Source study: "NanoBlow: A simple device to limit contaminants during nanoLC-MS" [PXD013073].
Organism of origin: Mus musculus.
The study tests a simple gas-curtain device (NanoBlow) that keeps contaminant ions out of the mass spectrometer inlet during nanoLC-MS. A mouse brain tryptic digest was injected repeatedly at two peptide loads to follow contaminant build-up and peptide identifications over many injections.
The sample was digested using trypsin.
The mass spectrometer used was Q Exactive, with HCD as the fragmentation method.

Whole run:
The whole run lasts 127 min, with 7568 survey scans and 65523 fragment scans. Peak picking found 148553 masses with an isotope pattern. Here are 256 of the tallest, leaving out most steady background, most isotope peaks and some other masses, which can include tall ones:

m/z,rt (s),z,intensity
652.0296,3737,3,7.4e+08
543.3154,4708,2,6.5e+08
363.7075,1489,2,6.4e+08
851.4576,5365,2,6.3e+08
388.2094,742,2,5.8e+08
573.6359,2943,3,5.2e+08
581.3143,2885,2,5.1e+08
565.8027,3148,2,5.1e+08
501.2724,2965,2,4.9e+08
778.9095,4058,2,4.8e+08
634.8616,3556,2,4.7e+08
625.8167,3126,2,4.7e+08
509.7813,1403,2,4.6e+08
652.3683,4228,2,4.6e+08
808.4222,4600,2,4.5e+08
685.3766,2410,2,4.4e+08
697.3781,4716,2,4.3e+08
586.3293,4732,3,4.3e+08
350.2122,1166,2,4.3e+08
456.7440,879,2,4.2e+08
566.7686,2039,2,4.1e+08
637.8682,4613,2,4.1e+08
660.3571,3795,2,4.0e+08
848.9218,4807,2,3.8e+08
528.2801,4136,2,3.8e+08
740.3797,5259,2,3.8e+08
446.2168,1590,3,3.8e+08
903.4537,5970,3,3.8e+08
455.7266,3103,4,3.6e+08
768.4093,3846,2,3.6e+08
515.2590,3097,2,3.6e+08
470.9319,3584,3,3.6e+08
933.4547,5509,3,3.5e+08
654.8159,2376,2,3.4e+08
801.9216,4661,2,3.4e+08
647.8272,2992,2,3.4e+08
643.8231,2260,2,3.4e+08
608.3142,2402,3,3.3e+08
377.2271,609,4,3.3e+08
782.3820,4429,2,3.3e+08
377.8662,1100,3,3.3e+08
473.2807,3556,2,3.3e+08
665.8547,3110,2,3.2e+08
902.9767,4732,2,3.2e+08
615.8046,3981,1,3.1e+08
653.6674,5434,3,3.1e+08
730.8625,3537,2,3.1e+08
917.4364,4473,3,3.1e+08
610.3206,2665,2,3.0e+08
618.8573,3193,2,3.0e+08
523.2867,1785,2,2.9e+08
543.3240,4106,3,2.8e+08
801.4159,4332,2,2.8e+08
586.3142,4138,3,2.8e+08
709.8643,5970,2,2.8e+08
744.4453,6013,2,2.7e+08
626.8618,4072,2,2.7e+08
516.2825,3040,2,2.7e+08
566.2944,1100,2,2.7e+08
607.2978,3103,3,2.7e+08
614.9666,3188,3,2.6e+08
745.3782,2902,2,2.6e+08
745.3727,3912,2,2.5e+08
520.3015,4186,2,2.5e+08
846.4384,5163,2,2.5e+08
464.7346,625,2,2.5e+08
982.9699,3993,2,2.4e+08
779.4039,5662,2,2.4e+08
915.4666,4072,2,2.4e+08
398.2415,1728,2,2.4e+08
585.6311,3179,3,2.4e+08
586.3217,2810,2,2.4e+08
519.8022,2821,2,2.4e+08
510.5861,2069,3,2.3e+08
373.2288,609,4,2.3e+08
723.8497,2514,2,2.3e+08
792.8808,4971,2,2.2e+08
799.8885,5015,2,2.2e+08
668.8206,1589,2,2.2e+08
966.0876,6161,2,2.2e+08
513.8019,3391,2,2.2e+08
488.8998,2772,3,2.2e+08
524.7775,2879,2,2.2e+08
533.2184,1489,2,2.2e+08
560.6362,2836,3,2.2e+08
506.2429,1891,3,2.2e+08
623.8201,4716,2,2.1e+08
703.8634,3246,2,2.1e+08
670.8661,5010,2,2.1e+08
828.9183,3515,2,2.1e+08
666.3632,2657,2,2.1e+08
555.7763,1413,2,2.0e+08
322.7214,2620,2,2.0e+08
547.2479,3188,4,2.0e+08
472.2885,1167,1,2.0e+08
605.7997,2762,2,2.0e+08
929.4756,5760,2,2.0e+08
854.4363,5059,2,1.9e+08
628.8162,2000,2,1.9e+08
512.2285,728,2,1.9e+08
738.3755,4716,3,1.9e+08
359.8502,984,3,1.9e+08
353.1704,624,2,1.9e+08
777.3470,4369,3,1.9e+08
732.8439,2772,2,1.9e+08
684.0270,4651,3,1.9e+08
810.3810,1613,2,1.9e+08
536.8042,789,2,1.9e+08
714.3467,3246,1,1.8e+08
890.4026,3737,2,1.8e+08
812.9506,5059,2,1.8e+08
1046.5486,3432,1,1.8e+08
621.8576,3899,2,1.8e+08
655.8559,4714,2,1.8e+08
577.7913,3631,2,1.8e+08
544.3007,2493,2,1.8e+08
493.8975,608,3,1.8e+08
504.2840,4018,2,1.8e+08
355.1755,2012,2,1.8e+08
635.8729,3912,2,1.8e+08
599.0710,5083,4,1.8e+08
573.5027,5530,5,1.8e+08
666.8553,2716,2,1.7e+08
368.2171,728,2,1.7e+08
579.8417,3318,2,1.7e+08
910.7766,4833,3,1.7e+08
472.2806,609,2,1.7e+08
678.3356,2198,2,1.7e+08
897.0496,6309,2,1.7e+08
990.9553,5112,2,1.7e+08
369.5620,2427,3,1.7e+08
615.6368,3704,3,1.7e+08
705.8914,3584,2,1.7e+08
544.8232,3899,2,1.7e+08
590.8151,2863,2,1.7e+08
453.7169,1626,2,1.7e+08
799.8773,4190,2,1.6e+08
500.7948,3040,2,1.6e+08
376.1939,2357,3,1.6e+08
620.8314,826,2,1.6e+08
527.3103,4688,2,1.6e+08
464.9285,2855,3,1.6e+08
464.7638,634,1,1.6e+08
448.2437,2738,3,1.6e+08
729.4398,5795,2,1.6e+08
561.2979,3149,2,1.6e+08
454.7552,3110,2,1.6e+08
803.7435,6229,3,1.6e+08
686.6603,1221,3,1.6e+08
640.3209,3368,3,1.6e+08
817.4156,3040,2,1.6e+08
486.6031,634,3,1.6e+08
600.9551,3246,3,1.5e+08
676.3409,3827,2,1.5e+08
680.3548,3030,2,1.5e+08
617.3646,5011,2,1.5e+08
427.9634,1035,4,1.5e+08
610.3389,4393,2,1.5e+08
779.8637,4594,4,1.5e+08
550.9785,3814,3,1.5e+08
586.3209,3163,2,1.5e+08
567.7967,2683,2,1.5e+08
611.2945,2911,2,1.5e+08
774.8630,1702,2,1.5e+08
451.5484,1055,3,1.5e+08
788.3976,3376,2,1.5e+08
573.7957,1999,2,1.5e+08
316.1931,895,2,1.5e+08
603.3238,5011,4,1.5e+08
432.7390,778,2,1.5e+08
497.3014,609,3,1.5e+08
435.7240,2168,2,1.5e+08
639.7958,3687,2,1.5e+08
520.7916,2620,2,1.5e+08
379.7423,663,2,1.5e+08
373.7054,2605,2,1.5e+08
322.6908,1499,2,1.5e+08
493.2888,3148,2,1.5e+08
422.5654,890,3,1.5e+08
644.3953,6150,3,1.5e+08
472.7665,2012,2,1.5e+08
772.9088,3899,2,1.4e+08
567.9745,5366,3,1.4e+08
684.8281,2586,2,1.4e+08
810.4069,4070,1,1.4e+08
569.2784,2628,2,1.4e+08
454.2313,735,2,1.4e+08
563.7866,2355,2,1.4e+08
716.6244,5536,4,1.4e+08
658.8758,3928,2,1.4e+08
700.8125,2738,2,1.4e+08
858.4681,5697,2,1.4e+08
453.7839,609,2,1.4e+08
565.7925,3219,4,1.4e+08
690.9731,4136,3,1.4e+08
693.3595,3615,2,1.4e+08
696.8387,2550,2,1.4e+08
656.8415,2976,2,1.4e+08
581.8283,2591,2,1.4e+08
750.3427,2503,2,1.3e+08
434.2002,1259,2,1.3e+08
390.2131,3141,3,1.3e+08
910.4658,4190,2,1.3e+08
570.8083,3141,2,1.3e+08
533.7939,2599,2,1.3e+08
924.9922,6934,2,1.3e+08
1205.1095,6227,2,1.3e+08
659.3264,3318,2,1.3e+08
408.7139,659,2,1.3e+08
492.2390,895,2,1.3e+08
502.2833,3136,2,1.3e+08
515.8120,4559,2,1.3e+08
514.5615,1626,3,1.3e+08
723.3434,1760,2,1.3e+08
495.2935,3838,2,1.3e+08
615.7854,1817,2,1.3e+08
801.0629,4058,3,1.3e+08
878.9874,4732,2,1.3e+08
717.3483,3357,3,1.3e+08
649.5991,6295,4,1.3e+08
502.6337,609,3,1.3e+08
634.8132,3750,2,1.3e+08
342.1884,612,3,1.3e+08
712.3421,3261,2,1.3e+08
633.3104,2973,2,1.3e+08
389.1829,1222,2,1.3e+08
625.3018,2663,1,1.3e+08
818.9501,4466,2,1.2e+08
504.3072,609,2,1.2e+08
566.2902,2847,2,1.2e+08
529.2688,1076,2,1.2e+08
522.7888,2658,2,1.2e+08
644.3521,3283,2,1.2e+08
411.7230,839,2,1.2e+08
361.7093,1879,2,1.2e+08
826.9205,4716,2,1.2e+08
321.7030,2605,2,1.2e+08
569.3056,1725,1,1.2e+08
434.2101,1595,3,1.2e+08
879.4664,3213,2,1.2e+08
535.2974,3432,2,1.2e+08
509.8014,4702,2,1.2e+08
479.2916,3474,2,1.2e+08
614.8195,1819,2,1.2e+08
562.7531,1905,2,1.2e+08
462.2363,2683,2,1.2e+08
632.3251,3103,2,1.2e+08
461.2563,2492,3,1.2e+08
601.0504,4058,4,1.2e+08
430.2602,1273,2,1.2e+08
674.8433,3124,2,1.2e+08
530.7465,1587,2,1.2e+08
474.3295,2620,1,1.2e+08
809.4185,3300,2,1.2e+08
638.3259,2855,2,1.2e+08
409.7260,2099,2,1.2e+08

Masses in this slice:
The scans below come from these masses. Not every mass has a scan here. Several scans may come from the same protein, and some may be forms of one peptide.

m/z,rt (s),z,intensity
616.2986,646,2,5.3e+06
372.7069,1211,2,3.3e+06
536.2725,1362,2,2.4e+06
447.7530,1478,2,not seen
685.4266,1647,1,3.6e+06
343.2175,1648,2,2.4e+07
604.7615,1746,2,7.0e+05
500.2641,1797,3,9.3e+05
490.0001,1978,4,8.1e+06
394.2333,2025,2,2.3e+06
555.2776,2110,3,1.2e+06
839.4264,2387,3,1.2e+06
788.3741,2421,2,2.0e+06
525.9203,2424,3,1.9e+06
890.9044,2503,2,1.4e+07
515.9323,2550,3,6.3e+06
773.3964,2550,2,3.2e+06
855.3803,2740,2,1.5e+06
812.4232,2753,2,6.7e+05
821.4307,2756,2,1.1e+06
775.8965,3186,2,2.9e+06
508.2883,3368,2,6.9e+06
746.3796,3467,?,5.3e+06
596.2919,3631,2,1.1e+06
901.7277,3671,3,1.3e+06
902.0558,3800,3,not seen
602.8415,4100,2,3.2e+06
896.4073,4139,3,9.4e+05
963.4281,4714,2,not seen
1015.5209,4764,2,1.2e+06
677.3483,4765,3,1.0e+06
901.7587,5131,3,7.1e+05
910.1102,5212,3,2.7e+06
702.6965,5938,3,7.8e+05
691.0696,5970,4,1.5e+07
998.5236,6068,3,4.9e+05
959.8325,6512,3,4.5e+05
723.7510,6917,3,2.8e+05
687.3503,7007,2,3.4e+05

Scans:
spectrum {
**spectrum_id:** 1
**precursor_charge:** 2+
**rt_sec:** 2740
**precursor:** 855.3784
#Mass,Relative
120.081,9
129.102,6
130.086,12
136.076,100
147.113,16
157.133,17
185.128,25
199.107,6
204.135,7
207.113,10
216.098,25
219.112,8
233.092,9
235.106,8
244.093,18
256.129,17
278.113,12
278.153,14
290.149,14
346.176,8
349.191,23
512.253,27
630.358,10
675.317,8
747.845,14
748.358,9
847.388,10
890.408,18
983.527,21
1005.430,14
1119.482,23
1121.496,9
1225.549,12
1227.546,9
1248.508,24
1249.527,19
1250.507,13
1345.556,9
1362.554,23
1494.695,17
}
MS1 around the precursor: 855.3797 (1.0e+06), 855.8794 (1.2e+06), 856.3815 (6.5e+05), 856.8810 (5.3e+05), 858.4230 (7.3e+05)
Ions assigned: y1 +K 147.113, y2 +M 278.153, y3 +A 349.191, y4 +Y 512.253, y5 +Y 675.317, y7 +NT 890.408, y8 +D 1005.430, y9 +N 1119.482, y11 +NE 1362.554, b2 +LA 185.128, y1-H2O 129.102, y1-NH3 130.086, a2 157.133, int(AY-CO) 207.113, int(NT) 216.098, int(AY) 235.106, int(NE) 244.093, int(YN) 278.113, imm. Y 136.076
Match: LAYNENDNTYYAMK
Est. probability: 99%

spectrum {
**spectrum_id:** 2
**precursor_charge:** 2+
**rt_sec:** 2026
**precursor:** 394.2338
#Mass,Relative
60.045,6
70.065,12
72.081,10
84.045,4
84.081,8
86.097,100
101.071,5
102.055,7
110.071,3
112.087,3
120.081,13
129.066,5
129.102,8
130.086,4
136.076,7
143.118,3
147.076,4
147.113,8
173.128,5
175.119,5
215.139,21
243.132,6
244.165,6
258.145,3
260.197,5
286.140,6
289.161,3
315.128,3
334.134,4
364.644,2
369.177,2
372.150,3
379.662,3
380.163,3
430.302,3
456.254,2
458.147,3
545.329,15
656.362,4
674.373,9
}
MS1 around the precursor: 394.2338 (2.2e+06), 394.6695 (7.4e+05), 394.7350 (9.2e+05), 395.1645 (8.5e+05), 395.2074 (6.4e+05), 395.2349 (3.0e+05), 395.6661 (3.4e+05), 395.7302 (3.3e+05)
Ions assigned: y1 +K 147.113, y2 +L 260.197, y4 +LG 430.302, y5 +D 545.329, y6 +E 674.373, b2 +LE 243.132, y1-H2O 129.102, y1-NH3 130.086, y6-H2O 656.362, a2 215.139, int(DLG) 286.140, imm. E-H2O 84.045, imm. K-NH3 84.081, imm. L/I 86.097, imm. E 102.055
Match: LEDLGLK
Est. probability: 95%

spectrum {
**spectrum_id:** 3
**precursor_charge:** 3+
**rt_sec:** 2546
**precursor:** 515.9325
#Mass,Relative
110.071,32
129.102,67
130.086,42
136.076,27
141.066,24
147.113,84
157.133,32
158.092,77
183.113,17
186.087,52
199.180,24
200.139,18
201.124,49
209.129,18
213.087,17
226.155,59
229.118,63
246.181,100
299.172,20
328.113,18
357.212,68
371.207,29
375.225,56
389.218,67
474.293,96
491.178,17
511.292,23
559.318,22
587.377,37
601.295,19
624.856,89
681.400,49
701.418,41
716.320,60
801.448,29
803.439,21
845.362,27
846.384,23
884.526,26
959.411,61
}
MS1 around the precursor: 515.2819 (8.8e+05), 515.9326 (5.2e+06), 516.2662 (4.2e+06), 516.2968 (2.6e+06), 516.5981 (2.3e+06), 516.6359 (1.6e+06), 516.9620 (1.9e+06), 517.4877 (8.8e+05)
Ions assigned: y1 +K 147.113, y2 +V 246.181, y3 +E 375.225, y4 +V 474.293, y5 +L 587.377, y6 +N 701.418, b2 +KP 226.155, b3 +Y 389.218, b5 +PD 601.295, b6 +D 716.320, b7 +E 845.362, b8 +N 959.411, y1-H2O 129.102, y1-NH3 130.086, y3-H2O 357.212, b2-NH3 209.129, b3-H2O 371.207, int(VE-CO) 201.124, int(PD) 213.087, int(VE) 229.118, int(PDD) 328.113, int(YPDD) 491.178, imm. Y 136.076
Match: KPYPDDENLVEVK
Est. probability: 99%

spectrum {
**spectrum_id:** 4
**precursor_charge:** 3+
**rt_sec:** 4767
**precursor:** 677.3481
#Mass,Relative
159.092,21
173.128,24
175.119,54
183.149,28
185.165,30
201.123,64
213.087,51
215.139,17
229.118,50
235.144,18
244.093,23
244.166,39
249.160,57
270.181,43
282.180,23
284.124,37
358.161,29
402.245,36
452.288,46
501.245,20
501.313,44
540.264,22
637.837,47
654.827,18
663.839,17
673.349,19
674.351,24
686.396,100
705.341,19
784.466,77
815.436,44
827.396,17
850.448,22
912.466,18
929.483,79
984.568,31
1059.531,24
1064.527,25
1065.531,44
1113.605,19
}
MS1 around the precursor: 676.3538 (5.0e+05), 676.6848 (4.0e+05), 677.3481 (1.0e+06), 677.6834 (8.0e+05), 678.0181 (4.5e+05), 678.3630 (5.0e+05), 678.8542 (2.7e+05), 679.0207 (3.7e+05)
Ions assigned: y1 +R 175.119, y3 +QV 402.245, y4 +V 501.313, y6 +GQ 686.396, y7 +E 815.436, y8 +N 929.483, y10 +AL 1113.605, b2 +VE 229.118, b3 +E 358.161, b6 +FSL 705.341, y12-NH3²⁺ 654.827, a2 201.123, int(PD) 213.087, int(NE) 244.093, int(PDA) 284.124
Match: VEEFSLPDALNEGQVQVR
Est. probability: 99%

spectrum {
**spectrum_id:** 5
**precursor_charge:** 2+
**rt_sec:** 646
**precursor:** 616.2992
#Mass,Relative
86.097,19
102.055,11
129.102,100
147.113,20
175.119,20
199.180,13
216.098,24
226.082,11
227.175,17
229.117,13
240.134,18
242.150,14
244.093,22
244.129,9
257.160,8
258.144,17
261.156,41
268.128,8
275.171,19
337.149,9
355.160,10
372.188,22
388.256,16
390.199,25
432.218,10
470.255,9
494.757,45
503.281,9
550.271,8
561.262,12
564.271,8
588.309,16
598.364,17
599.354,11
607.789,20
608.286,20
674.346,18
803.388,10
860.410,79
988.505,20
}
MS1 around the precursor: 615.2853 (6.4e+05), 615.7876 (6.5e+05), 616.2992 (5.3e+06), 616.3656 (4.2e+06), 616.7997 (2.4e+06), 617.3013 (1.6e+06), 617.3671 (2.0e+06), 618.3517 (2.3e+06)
Ions assigned: y1 +R 175.119, y3 +QE 432.218, y4 +E 561.262, y5 +I 674.346, y6 +E 803.388, y7 +G 860.410, y8 +K 988.505, y8²⁺ 494.757, b2 +NE 244.093, b3 +K 372.188, y9-H2O²⁺ 550.271, b2-H2O 226.082, b3-NH3 355.160, a2 216.098, p-NH3²⁺ 607.789, int(EK-H2O) 240.134, int(EK) 258.144, imm. L/I 86.097, imm. E 102.055, p-NH3²⁺ isotope 608.286
Match: NEKGEIEQER
Est. probability: 99%

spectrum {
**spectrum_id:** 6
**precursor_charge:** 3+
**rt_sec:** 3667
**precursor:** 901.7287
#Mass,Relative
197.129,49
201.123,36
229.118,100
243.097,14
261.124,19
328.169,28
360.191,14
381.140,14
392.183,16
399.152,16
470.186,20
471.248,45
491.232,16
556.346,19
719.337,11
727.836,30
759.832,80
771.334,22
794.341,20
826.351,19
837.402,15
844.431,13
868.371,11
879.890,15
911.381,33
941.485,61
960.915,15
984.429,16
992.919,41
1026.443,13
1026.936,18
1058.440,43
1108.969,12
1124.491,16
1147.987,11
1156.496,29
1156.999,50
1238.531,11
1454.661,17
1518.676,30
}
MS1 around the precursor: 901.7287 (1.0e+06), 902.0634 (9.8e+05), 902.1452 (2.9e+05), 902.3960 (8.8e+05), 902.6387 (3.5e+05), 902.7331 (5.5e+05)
Ions assigned: y6 837.402, y7 +M[Oxidation] 984.429, y12 1518.676, y12²⁺ 759.832, y15²⁺ +STD 911.381, y16²⁺ +Y 992.919, y17²⁺ +M 1058.440, y19²⁺ +PV 1156.496, y19³⁺ 771.334, b2 +VE 229.118, b3 +Y 392.183, b6 +PVM 719.337, y12-CH4SO 1454.661, y12-CH4SO²⁺ 727.836, y16-CH4SO²⁺ 960.915, y17-CH4SO²⁺ 1026.443, y19-CH4SO²⁺ 1124.491, y19-NH3²⁺ 1147.987, a2 201.123, int(PV) 197.129, int(YP) 261.124, int(PVM) 328.169, int(YPV) 360.191, int(YPVM) 491.232, y17-CH4SO²⁺ isotope 1026.936, y19²⁺ isotope 1156.999
Match: VEYPVMYSTDPENGHM[Oxidation]FNC[Carbamidomethyl]IQR
Est. probability: 90%

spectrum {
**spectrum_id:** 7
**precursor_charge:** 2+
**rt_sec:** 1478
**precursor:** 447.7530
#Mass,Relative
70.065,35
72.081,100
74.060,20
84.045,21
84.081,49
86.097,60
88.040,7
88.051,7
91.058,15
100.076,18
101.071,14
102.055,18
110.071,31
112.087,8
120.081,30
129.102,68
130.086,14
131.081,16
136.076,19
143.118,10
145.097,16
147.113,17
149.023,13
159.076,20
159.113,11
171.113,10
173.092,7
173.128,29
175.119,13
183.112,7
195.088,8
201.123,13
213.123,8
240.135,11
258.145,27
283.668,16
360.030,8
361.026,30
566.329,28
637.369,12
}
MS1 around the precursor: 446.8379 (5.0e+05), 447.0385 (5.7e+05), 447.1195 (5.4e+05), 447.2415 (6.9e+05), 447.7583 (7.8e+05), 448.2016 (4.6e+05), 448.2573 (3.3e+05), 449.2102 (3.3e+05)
Ions assigned: y1 +K 147.113, y6 566.329, y6²⁺ 283.668, y7 +A 637.369, b2 +SA 159.076, b3 +V 258.145, y1-H2O 129.102, y1-NH3 130.086, b3-H2O 240.135, a2 131.081, imm. P 70.065, imm. V 72.081, imm. K-NH3 84.081
Match: SAVAPPGAPK
Est. probability: 90%

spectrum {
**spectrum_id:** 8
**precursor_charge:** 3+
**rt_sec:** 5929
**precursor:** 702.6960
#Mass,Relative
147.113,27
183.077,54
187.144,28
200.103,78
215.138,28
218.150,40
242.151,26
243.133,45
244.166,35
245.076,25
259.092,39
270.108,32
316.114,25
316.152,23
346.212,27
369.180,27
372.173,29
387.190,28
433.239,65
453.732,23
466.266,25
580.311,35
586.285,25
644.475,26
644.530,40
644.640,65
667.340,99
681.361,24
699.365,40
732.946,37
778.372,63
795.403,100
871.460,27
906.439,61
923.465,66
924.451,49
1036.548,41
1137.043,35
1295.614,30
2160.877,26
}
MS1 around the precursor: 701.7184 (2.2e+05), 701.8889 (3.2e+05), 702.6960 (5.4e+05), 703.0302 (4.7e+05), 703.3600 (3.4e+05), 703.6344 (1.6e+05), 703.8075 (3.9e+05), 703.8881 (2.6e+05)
Ions assigned: y1 +K 147.113, y2 +A 218.150, y3 +Q 346.212, y4 +S 433.239, y5 +F 580.311, y6 +S 667.340, y7 +Q 795.403, y8 +Q 923.465, y9 +L 1036.548, b2 +AQ 200.103, b6 586.285, b7 +L 699.365, y7-NH3 778.372, y8-NH3 906.439, b2-NH3 183.077, b7-H2O 681.361, b9-NH3 924.451, int(LE-CO) 215.138, int(LQ) 242.151, int(LE) 243.133, int(EE) 259.092, int(SEV) 316.152, int(ASEV) 387.190
Match: AQASEVLLEELQQSFSQAK
Est. probability: 99%

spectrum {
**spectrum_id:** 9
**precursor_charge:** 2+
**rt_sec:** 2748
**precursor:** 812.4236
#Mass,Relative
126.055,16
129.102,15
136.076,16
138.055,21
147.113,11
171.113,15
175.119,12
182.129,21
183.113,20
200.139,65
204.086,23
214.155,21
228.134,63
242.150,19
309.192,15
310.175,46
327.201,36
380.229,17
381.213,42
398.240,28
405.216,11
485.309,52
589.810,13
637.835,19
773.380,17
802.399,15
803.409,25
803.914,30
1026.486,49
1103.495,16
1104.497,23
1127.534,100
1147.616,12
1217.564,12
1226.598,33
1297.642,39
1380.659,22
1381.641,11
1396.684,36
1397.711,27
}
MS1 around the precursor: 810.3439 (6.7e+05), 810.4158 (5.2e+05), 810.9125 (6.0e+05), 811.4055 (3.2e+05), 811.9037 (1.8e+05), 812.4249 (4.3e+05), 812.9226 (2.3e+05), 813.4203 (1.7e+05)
Ions assigned: y1 +K 147.113, y5 485.309, y11 1026.486, y12 +T 1127.534, y13 +V 1226.598, y14 +A 1297.642, b2 +QV 228.134, b3 +V 327.201, b4 +A 398.240, y1-H2O 129.102, b3-H2O 309.192, b3-NH3 310.175, b4-H2O 380.229, b4-NH3 381.213, a2 200.139, p-H2O²⁺ 803.409, p-NH3²⁺ 803.914, int(VA) 171.113
Match: QVVAVTGD[Dehydrated]GTNDGPALK
Est. probability: 20%
Close rivals: QVVAVTGDGTND[Dehydrated]GPALK (15%); something unlisted (65%)
The fragments leave the site open.

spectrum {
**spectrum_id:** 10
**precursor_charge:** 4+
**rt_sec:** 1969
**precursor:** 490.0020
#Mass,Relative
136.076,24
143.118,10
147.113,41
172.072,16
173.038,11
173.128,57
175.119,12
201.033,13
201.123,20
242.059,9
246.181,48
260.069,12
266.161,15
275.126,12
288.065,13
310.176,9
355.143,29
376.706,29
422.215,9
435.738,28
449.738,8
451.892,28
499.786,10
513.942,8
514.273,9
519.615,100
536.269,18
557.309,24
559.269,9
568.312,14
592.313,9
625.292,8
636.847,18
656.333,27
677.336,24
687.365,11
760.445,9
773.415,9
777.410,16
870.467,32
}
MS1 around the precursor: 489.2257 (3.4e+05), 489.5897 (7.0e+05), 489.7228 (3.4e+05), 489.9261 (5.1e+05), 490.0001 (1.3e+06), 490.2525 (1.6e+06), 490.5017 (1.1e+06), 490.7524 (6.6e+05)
Ions assigned: nothing assigned
Match: unknown

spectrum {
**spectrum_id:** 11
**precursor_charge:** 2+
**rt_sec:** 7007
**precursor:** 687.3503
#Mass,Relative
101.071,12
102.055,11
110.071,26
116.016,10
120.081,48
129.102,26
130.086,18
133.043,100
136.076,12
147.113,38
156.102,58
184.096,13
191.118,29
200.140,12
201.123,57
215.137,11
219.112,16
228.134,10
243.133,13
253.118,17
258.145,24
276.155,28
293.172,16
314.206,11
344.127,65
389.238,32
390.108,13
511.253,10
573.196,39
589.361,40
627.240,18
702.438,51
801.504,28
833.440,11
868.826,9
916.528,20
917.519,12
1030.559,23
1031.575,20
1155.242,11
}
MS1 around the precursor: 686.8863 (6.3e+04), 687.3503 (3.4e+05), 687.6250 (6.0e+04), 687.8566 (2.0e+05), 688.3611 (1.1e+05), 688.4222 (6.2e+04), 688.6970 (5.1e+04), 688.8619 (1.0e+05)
Ions assigned: nothing assigned
Match: no confident match

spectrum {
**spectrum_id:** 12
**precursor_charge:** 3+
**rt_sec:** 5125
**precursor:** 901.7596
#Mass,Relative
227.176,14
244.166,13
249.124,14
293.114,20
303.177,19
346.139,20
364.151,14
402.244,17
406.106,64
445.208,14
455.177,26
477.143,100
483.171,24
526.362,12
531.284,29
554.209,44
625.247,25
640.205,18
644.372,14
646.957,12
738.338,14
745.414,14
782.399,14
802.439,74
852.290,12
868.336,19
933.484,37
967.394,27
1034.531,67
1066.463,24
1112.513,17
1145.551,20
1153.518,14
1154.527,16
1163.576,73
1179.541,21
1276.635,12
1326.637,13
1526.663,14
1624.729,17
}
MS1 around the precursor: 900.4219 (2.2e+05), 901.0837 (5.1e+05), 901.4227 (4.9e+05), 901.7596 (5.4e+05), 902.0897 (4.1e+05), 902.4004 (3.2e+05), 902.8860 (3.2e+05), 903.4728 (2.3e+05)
Ions assigned: y10 1153.518, y14 1624.729, b3 +EFS 364.151, b3-H2O 346.139, b4-H2O 445.208, a2 249.124, y10 isotope 1154.527
Match: EFSVQSLTSVVNEEGFYETQSHGK with an M+1 precursor
Est. probability: 50%
Close rivals: EFSVQSLTSVVN[Deamidated]EEGFYETQSHGK (5%); something unlisted (45%)
Either deamidation, or the instrument picked a heavier isotope.

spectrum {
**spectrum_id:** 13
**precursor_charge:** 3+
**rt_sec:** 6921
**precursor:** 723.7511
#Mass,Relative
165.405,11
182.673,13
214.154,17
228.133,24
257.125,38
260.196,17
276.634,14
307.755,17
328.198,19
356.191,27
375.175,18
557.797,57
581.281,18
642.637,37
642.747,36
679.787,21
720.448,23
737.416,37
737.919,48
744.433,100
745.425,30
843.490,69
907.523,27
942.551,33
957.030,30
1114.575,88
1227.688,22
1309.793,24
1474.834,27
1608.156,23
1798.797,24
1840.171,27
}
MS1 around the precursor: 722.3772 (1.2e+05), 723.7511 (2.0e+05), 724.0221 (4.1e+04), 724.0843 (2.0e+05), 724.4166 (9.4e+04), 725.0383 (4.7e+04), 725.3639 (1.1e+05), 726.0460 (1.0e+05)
Ions assigned: y2 +IK 260.196, y7 744.433, y8 +V 843.490, y9 +V 942.551, y14²⁺ 737.416, y17²⁺ +VQI 907.523, b3 +AGQ 257.125, b4 +V 356.191, b11 1114.575, b12 +I 1227.688, a4 328.198, int(QV) 228.133, y14²⁺ isotope 737.919
Match: AGQVVQIPVAEIVVGDIAQIK and a sodium ion in place of a proton (+21.982 Da), position not fixed by the fragments
Est. probability: 40%
Close rivals: something unlisted (60%)

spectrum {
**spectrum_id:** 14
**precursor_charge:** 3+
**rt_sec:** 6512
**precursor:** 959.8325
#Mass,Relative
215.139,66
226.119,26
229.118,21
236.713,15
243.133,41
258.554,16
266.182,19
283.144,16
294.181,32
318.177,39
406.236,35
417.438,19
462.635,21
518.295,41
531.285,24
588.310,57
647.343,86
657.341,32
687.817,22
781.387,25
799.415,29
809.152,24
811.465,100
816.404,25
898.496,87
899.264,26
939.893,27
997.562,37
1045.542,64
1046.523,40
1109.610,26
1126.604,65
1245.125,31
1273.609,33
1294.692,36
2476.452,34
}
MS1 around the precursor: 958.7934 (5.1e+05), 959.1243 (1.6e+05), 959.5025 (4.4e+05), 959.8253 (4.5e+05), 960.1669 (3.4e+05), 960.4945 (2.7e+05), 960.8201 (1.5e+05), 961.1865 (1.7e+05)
Ions assigned: y3 +NGK 318.177, y5 +TV 518.295, y8 +PPV 811.465, y8²⁺ 406.236, y9 +S 898.496, y10 +V 997.562, y11 +E 1126.604, b7 816.404, int(PPV) 294.181
Match: EPLFETVTSLDSFGNLEVSPPVTVNGK with an M+1 precursor
Est. probability: 85%
Close rivals: something unlisted (15%)

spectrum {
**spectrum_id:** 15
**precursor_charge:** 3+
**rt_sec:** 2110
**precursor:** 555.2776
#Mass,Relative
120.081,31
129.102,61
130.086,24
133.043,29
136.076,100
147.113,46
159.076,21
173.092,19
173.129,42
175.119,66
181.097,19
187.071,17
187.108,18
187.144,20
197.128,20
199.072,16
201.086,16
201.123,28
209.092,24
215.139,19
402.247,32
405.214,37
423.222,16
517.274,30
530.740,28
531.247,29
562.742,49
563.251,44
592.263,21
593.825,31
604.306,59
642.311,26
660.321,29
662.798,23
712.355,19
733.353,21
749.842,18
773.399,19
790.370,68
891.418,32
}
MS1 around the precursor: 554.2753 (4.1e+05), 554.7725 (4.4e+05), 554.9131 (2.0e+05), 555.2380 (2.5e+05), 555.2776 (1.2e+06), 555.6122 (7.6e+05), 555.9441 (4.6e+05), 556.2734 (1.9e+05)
Ions assigned: y1 +R 175.119, y3 +QV 402.247, y4 +D 517.274, y5 +S 604.306, y6 +E 733.353, y7 +G 790.370, y8 +T 891.418, b6 660.321, b7 +L 773.399, b6-H2O 642.311
Match: KIDESSLTGESDQVR
Est. probability: 99%

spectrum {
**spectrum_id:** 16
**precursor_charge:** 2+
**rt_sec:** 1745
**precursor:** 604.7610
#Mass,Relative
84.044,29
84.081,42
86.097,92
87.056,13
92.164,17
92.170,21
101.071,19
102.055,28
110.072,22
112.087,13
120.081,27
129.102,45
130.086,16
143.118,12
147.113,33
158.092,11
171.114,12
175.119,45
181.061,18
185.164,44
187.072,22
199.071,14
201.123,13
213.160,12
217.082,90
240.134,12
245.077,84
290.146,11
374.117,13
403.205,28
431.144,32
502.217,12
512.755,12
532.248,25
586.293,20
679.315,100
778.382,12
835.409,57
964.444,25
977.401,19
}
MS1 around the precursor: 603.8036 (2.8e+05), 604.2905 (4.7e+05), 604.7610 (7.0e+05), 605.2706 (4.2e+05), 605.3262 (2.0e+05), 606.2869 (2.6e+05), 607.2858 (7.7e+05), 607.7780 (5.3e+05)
Ions assigned: y1 +R 175.119, y3 +NN 403.205, y4 +E 532.248, y5 +F 679.315, y6 +V 778.382, y7 +G 835.409, y8 +E 964.444, b2 +DE 245.077, b3 +E 374.117, b4 +G 431.144, y1-NH3 158.092, a2 217.082, int(EG) 187.072, imm. E-H2O 84.044, imm. N 87.056, imm. E 102.055, imm. R-NH3 112.087, imm. F 120.081
Match: DEEGVFENNR
Est. probability: 99%

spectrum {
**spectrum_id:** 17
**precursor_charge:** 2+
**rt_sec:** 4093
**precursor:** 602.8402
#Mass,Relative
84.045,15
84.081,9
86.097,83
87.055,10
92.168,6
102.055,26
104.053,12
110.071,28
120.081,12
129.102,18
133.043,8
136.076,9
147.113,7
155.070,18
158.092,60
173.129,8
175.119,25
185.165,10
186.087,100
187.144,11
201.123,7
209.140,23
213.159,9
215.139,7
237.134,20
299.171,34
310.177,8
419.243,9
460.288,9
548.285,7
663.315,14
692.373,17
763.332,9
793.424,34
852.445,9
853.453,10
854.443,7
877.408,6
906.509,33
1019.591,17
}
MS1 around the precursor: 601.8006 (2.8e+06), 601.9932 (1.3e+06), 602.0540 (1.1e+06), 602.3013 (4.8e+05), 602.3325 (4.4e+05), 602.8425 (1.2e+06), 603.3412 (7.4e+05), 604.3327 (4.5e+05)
Ions assigned: y1 +R 175.119, y4 +LAT 460.288, y6 +TM 692.373, y7 +T 793.424, y8 +L 906.509, y9 +I 1019.591, b2 +[Carbamidomethyl]-GA 186.087, b3 +I 299.171, a1 87.055, a2 158.092, int(LT-CO) 187.144, int(LT) 215.139, imm. L/I 86.097, imm. M 104.053
Match: [Carbamidomethyl]-GAILTTMLATR
Est. probability: 70%
Close rivals: something unlisted (30%)

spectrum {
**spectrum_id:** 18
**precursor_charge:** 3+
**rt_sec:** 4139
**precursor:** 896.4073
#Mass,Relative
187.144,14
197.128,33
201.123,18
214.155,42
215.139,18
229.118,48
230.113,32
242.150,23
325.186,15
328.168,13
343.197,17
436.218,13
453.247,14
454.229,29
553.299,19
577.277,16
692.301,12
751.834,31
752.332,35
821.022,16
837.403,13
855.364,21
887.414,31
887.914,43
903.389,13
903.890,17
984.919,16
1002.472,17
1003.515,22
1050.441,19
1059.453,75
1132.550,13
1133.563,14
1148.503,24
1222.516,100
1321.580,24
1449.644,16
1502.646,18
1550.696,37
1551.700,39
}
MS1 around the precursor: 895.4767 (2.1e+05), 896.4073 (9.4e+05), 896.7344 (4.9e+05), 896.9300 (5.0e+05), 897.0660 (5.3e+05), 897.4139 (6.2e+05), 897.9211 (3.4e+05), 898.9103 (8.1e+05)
Compared with scan 6, the neutral mass is about 15.96 Da lighter. Recurring here: scan 6's b2 and y6. Moved by the same mass, divided by the ion's charge: that scan's y12²⁺ to 751.834, y15²⁺ to 903.389, y16²⁺ to 984.919, y17²⁺ to 1050.441, y19²⁺ to 1148.503.
Ions assigned: y6 837.403, y12²⁺ 751.834, y15²⁺ +STD 903.389, y16²⁺ +Y 984.919, y17²⁺ +M 1050.441, y19²⁺ +PV 1148.503, b2 +VE 229.118, a2 201.123, y12²⁺ isotope 752.332, y15²⁺ isotope 903.890
Match: VEYPVMYSTDPENGHMFNC[Carbamidomethyl]IQR
Est. probability: 90%

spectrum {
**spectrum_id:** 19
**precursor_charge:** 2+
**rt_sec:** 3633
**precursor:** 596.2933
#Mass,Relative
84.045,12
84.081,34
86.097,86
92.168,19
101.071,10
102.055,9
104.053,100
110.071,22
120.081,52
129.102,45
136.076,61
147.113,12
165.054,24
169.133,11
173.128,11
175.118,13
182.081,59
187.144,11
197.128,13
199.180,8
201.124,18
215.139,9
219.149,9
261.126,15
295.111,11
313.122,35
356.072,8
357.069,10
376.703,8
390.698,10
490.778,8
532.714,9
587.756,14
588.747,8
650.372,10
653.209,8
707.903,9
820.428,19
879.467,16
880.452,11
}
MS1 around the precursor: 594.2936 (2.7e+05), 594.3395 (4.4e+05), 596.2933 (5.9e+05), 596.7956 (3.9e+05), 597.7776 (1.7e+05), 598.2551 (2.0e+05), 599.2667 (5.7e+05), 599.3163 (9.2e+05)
Ions assigned: y1 +Y 182.081, y2 +M 313.122, b6²⁺ 390.698, b7 +V 879.467, y2-H2O 295.111, imm. E-H2O 84.045, imm. K-NH3 84.081, imm. E 102.055, imm. M 104.053, imm. Y 136.076
Match: YKVEYPVMY
Est. probability: 55%
Close rivals: something unlisted (45%)

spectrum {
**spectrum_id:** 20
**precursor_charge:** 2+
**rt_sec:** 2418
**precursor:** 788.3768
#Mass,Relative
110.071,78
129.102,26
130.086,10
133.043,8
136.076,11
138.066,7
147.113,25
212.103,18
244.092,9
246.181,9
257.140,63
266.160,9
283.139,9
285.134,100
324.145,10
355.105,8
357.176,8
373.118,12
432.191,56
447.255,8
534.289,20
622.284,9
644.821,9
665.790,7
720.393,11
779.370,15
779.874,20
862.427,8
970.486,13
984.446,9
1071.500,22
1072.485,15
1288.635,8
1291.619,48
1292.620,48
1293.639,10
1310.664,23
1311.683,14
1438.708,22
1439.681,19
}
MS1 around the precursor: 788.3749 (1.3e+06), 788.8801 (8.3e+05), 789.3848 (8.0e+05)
Ions assigned: y1 +K 147.113, y2 +V 246.181, y4 +NS 447.255, y5 +S 534.289, y7 +SV 720.393, y9 +SY 970.486, y12 +GYT 1291.619, b2 +HF 285.134, b12²⁺ 665.790, y1-H2O 129.102, y1-NH3 130.086, b3-H2O 324.145, a2 257.140, p-H2O²⁺ 779.370, p-NH3²⁺ 779.874, imm. H 110.071, imm. Y 136.076, y12 isotope 1292.620
Match: HFGYTSYSVSNSVK
Est. probability: 99%

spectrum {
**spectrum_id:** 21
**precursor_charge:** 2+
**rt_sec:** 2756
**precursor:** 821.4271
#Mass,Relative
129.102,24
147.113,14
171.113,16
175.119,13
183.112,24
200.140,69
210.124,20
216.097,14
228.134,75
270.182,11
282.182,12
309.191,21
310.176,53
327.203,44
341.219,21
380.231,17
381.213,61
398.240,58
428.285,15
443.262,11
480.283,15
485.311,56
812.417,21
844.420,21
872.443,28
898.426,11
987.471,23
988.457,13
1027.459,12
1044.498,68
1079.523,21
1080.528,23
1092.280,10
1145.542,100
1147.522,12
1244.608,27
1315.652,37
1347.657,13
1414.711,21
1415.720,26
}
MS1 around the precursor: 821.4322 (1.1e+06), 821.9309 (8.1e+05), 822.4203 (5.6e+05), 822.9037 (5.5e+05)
Ions assigned: y1 +K 147.113, y4 +PAL 428.285, y5 +G 485.311, y9 872.443, y10 +D 987.471, y11 +G 1044.498, y12 +T 1145.542, y13 +V 1244.608, y14 +A 1315.652, y15 +V 1414.711, b2 +QV 228.134, b3 +V 327.203, b4 +A 398.240, y1-H2O 129.102, y11-NH3 1027.459, b2-H2O 210.124, b3-H2O 309.191, b3-NH3 310.176, b4-H2O 380.231, b4-NH3 381.213, b5-NH3 480.283, a2 200.140, p-H2O²⁺ 812.417, int(VA) 171.113, int(TN) 216.097, int(VVA) 270.182, int(PAL) 282.182, y15 isotope 1415.720
Match: QVVAVTGDGTNDGPALK
Est. probability: 99%

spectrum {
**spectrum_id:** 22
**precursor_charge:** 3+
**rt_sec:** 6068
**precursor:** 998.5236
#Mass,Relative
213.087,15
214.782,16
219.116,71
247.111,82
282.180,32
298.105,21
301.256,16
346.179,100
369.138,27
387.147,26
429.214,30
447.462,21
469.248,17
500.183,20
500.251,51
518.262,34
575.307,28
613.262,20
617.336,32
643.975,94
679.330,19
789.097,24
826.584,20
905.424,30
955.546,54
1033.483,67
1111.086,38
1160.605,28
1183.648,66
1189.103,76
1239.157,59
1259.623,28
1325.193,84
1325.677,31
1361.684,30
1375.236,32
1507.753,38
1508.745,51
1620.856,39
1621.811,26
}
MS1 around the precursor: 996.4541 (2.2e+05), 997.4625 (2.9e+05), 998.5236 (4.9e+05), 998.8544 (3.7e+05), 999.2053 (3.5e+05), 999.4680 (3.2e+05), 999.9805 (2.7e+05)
Ions assigned: y8 905.424, y10 +GA 1033.483, y12 +LL 1259.623, y14 +FT 1507.753, y15 +I 1620.856, y21²⁺ 1111.086, y22²⁺ +V 1160.605, y23²⁺ +G 1189.103, b2 +M[Oxidation]V 247.111, b3 +V 346.179, b5 +TA 518.262, b6 +V 617.336, b3-CH4SO 282.180, b4-H2O 429.214, b5-H2O 500.251, a2 219.116, y14 isotope 1508.745
Match: M[Oxidation]VVTAVGVNSQTGIIFTLLGAGGEEEEKK
Est. probability: 90%

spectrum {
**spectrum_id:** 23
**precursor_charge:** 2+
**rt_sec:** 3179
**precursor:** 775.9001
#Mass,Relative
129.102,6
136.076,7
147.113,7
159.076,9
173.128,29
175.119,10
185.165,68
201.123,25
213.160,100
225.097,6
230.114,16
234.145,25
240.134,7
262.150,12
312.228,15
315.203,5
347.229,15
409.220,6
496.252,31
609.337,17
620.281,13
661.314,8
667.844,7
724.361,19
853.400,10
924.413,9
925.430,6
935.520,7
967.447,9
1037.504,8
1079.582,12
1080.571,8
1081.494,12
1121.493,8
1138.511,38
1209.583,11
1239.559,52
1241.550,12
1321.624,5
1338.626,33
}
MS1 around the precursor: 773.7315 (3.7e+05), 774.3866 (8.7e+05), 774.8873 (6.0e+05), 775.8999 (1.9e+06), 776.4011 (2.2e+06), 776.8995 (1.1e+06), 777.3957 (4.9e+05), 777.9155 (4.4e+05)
Ions assigned: y1 +R 175.119, y2 +S 262.150, y3 +F 409.220, y4 +S 496.252, y5 +I 609.337, y6 +D 724.361, y7 +E 853.400, y8 +N 967.447, y9 +N 1081.494, y10 +G 1138.511, y11 +T 1239.559, y11²⁺ 620.281, y12 +V 1338.626, b2 +IV 213.160, b3 +V 312.228, y10-NH3 1121.493, b9-NH3 925.430, a2 185.165, int(TG) 159.076, int(VT-CO) 173.128, int(VT) 201.123
Match: IVVTGNNEDISFSR
Est. probability: 99%

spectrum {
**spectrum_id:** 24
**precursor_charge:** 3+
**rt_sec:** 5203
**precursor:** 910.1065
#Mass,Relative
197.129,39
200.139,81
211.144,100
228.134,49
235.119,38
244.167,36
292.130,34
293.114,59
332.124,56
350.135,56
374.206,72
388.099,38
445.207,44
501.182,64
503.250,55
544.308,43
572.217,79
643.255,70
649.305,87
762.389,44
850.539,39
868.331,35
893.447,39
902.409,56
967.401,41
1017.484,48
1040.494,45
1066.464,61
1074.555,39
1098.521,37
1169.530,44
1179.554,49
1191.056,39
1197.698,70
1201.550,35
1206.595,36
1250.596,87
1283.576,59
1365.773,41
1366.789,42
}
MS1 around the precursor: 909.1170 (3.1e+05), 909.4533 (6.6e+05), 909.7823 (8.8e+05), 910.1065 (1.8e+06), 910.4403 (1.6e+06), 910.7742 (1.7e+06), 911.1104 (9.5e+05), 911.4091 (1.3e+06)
Ions assigned: y6 649.305, y7 +I 762.389, y9 +DY 1040.494, y10 +E 1169.530, y11 +N 1283.576
Match: FKPDPSVPSAFSALNEDYIGSGWSR with an M+1 precursor
Est. probability: 45%
Close rivals: something unlisted (55%)

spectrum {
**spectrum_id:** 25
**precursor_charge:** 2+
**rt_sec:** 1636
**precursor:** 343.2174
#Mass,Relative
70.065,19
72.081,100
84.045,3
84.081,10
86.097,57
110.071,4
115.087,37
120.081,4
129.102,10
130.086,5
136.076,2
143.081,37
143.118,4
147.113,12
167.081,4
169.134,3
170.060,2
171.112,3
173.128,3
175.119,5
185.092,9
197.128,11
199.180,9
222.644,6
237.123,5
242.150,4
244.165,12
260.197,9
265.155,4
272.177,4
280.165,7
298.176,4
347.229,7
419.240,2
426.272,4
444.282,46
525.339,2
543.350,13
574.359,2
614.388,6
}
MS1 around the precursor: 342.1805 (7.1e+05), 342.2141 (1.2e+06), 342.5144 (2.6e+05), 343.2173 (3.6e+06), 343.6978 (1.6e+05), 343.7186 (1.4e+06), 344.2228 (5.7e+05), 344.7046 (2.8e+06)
Ions assigned: y1 +K 147.113, y2 +I 260.197, y3 +S 347.229, y4 +P 444.282, y4²⁺ 222.644, y5 +V 543.350, y5²⁺ 272.177, y6 +A 614.388, b2 +AA 143.081, b3 +V 242.150, y1-H2O 129.102, y1-NH3 130.086, y4-H2O 426.272, y5-H2O 525.339, a2 115.087, int(AV-CO) 143.118, int(PS-H2O) 167.081, int(VP-CO) 169.134, int(AV) 171.112, int(PS) 185.092, int(VP) 197.128, int(PSI-H2O) 280.165, int(PSI) 298.176, imm. P 70.065, imm. V 72.081, imm. K-NH3 84.081, imm. L/I 86.097
Match: AAVPSIK
Est. probability: 99%

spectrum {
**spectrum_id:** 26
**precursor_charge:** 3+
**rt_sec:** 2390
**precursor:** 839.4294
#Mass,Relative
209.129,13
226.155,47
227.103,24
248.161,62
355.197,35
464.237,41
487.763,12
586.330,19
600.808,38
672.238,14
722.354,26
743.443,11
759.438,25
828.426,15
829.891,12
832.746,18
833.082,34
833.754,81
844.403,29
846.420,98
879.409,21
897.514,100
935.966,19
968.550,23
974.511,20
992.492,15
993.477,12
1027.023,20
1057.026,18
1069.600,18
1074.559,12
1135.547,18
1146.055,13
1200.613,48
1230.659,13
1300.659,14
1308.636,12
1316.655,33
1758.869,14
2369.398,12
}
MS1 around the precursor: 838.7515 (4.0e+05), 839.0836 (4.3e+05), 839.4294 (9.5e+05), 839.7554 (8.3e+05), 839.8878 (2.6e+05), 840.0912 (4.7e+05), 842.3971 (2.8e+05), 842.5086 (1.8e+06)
Ions assigned: nothing assigned
Match: unknown

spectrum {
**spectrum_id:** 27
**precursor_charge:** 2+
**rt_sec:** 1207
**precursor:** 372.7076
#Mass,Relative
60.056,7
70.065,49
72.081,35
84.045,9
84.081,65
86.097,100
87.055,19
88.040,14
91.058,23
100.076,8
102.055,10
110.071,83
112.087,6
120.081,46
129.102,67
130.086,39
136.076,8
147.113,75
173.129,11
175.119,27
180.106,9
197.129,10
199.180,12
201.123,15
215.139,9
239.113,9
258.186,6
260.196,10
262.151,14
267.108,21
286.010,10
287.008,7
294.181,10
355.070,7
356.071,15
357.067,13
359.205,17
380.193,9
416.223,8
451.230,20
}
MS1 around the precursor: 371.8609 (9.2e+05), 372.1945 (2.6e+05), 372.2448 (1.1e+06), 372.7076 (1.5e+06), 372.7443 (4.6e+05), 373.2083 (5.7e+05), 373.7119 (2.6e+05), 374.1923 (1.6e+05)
Ions assigned: y1 +R 175.119, b4 416.223, imm. P 70.065, imm. R-NH3 112.087
Match: TARSPGR
Est. probability: 35%
Close rivals: EKASPGR (30%); RATGPSR (15%); something unlisted (20%)
The fragments do not clearly separate these candidates.

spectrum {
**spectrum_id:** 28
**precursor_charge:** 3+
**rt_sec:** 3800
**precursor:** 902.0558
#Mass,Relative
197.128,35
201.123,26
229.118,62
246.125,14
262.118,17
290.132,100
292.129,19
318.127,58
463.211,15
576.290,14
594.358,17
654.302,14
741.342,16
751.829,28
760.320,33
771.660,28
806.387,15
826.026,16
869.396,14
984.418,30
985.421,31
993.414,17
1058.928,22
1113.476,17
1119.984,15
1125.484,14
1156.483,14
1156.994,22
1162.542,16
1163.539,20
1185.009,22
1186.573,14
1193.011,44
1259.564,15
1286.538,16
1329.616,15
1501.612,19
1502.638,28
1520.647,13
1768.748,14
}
Against scan 6, this peptide measures about 0.98 Da heavier. The peaks in common include scan 6's b2. Shifted by that mass, divided by the ion's charge: that scan's y7 to 985.421, y12²⁺ to 760.320, y16²⁺ to 993.414, y17²⁺ to 1058.928, y19²⁺ to 1156.994.
Ions assigned: y4 576.290, y7 +M[Oxidation]FN[Deamidated] 985.421, y12²⁺ 760.320, y16²⁺ 993.414, y17²⁺ +M 1058.928, y19²⁺ +PV 1156.994, y19³⁺ 771.660, b2 +VE 229.118, y12-H2O 1501.612, a2 201.123
Match: VEYPVMYSTDPENGHM[Oxidation]FN[Deamidated]C[Carbamidomethyl]IQR
Est. probability: 75%
Close rivals: VEYPVMYSTDPEN[Deamidated]GHM[Oxidation]FNC[Carbamidomethyl]IQR (10%); something unlisted (15%)
The fragments leave the site open.

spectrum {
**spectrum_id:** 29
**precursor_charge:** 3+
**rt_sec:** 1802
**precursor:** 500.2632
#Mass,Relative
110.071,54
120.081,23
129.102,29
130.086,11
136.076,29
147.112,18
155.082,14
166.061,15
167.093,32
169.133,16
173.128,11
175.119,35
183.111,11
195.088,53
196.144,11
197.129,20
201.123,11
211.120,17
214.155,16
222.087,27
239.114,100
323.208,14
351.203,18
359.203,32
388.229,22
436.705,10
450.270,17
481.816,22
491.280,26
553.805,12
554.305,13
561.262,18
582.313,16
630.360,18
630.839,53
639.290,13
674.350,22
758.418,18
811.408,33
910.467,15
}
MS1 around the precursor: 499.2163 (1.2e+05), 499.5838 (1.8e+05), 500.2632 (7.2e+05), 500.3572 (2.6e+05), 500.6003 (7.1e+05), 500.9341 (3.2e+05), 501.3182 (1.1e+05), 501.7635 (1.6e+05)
Ions assigned: y1 +R 175.119, y3 +SP 359.203, y5 +SD 561.262, y6 +L 674.350, y7 +H 811.408, y8 +V 910.467, y10²⁺ +PV 553.805, y11²⁺ +G 582.313, y12²⁺ +P 630.839, b2 +TH 239.114, a2 211.120, int(PG) 155.082, int(PV-CO) 169.133, int(LS-CO) 173.128, int(LS-H2O) 183.111, int(PV) 197.129, int(LS) 201.123, int(PGPV) 351.203, int(PGPVV) 450.270, imm. H 110.071, y10²⁺ isotope 554.305
Match: THPGPVVHLSDSPR
Est. probability: 99%

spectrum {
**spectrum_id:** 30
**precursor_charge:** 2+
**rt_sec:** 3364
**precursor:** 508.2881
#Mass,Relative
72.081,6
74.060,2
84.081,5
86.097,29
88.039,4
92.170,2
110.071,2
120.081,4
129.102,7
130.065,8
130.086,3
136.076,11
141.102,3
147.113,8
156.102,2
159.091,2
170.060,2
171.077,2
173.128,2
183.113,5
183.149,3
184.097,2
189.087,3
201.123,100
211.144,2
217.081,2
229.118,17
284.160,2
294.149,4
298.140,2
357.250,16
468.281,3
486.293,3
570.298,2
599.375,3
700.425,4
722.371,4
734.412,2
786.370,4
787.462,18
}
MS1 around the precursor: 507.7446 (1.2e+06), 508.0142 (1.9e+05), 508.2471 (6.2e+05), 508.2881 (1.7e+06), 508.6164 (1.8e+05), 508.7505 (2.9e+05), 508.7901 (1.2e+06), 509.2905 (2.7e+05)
Ions assigned: y1 +K 147.113, y3 +PL 357.250, y4 +E 486.293, y5 +I 599.375, y6 +T 700.425, y7 +S 787.462, b2 +DL 229.118, y1-H2O 129.102, y1-NH3 130.086, y4-H2O 468.281, b3-H2O 298.140, a1 88.039, a2 201.123, int(ST-H2O) 171.077, int(PL-CO) 183.149, int(ST) 189.087, int(PL) 211.144, imm. T 74.060, imm. K-NH3 84.081, imm. L/I 86.097
Match: DLSTIEPLK
Est. probability: 65%
Close rivals: DISTLEPLK (30%)
Mass alone cannot separate the I and L versions.

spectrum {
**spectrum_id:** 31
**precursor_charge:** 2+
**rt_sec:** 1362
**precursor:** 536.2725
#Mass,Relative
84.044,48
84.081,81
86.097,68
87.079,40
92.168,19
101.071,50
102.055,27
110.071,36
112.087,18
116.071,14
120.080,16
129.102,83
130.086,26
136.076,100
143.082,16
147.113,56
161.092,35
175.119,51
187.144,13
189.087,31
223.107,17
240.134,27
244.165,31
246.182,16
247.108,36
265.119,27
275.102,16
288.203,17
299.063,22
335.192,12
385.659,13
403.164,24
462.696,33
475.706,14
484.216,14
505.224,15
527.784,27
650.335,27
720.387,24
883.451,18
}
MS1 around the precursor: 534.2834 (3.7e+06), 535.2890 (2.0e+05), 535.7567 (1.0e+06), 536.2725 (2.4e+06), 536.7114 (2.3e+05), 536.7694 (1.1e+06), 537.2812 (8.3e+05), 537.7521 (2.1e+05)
Relative to scan 20, this peptide measures about 504.21 Da lighter. Shared peaks include scan 20's y1, y2 and y7.
Ions assigned: y1 +K 147.113, y2 +V 246.182, y7 720.387, y8 +Y 883.451, b2 +TS 189.087, y1-H2O 129.102, y1-NH3 130.086, a2 161.092, imm. K-NH3 84.081, imm. Y 136.076
Match: TSYSVSNSVK
Est. probability: 80%
Close rivals: something unlisted (20%)

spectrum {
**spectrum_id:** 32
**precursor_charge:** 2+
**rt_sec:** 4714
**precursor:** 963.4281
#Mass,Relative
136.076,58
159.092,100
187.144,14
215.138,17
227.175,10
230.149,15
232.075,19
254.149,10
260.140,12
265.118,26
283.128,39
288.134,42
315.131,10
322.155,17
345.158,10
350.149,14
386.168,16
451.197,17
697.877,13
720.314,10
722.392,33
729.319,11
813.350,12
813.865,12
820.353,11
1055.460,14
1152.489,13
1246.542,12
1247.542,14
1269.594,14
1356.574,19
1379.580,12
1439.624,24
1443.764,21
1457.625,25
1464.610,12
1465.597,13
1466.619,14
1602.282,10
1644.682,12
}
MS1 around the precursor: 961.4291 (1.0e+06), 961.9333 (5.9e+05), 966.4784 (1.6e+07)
Ions assigned: y2 +YT 283.128, b2 +TK 230.149, b7 820.353, b10 +ANF 1152.489, b12 +GF 1356.574, b13 +T 1457.625, b13²⁺ 729.319, y2-H2O 265.118, y3-H2O 451.197, b13-H2O 1439.624, b13-H2O²⁺ 720.314, b14-H2O²⁺ 813.350, int(TW-CO) 260.140, int(TW) 288.134, int(WY-CO) 322.155, int(WY) 350.149, imm. Y 136.076, imm. W 159.092
Match: TKEEMSNANFGFTWYT
Est. probability: 90%

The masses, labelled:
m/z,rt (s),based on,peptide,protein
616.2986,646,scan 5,NEKGEIEQER,Atp2b2 (or a close relative)
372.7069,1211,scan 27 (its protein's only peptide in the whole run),TARSPGR (only a guess),"Zfp664, if the peptide is right (rests on one peptide)"
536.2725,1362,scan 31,TSYSVSNSVK (uncertain),"Ctsb, if the peptide is right"
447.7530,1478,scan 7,SAVAPPGAPK,Gspt1
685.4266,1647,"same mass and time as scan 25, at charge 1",AAVPSIK,Pgk1
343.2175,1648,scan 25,AAVPSIK,Pgk1
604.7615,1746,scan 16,DEEGVFENNR,Frrs1l
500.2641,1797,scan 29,THPGPVVHLSDSPR,Stxbp5l
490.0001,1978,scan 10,unassigned,-
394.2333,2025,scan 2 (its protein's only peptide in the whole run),LEDLGLK,Piezo2 (rests on one peptide)
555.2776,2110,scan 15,KIDESSLTGESDQVR,Atp2b2
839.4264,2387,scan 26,unassigned,-
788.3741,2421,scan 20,HFGYTSYSVSNSVK,Ctsb
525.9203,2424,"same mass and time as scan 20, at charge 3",HFGYTSYSVSNSVK,Ctsb
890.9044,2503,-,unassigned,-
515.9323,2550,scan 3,KPYPDDENLVEVK,Npepps
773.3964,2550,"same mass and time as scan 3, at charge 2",KPYPDDENLVEVK,Npepps
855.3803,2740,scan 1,LAYNENDNTYYAMK,Camkk2
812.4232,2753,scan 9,QVVAVTGD[Dehydrated]GTNDGPALK (only a guess),"Atp2b2 (or a close relative), if the peptide is right"
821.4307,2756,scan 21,QVVAVTGDGTNDGPALK,Atp2b2 (or a close relative)
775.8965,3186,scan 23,IVVTGNNEDISFSR,Mff
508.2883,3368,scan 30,DLSTIEPLK (I or L uncertain),Anp32a (or a close relative)
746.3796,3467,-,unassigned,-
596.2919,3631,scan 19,YKVEYPVMY (uncertain),"Mgst3, if the peptide is right"
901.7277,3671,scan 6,VEYPVMYSTDPENGHM[Oxidation]FNC[Carbamidomethyl]IQR,Mgst3
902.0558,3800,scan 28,VEYPVMYSTDPENGHM[Oxidation]FN[Deamidated]C[Carbamidomethyl]IQR (site uncertain),Mgst3
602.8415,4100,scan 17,[Carbamidomethyl]-GAILTTMLATR (uncertain),"Camk2b (or a close relative), if the peptide is right"
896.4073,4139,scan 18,VEYPVMYSTDPENGHMFNC[Carbamidomethyl]IQR,Mgst3
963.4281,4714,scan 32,TKEEMSNANFGFTWYT,Ndufa13
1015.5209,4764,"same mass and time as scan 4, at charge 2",VEEFSLPDALNEGQVQVR,Ptgr2
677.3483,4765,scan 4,VEEFSLPDALNEGQVQVR,Ptgr2
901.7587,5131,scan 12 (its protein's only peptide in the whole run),EFSVQSLTSVVNEEGFYETQSHGK with an M+1 precursor (uncertain),"Tiam2, if the peptide is right (rests on one peptide)"
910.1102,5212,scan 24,FKPDPSVPSAFSALNEDYIGSGWSR with an M+1 precursor (only a guess),"Exog, if the peptide is right"
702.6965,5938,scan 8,AQASEVLLEELQQSFSQAK,Rabep1
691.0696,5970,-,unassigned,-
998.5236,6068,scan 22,M[Oxidation]VVTAVGVNSQTGIIFTLLGAGGEEEEKK,Atp2b2 (or a close relative)
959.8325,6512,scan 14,EPLFETVTSLDSFGNLEVSPPVTVNGK with an M+1 precursor,Padi2
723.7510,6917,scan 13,"AGQVVQIPVAEIVVGDIAQIK and a sodium ion in place of a proton (+21.982 Da), position not fixed by the fragments (only a guess)","Atp2b2, if the peptide is right"
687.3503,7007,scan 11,unassigned,-

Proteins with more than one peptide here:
- Scans 5, 15, 21 and 22: 4 peptides of Plasma membrane calcium-transporting ATPase 2 (Atp2b2, Q9R0K7). These scans cover residues 235-249, 271-299, 723-732 and 768-784 of its 1198 residues. 3 of the peptides could also come from a close relative. Scans 9 and 13 may belong here too.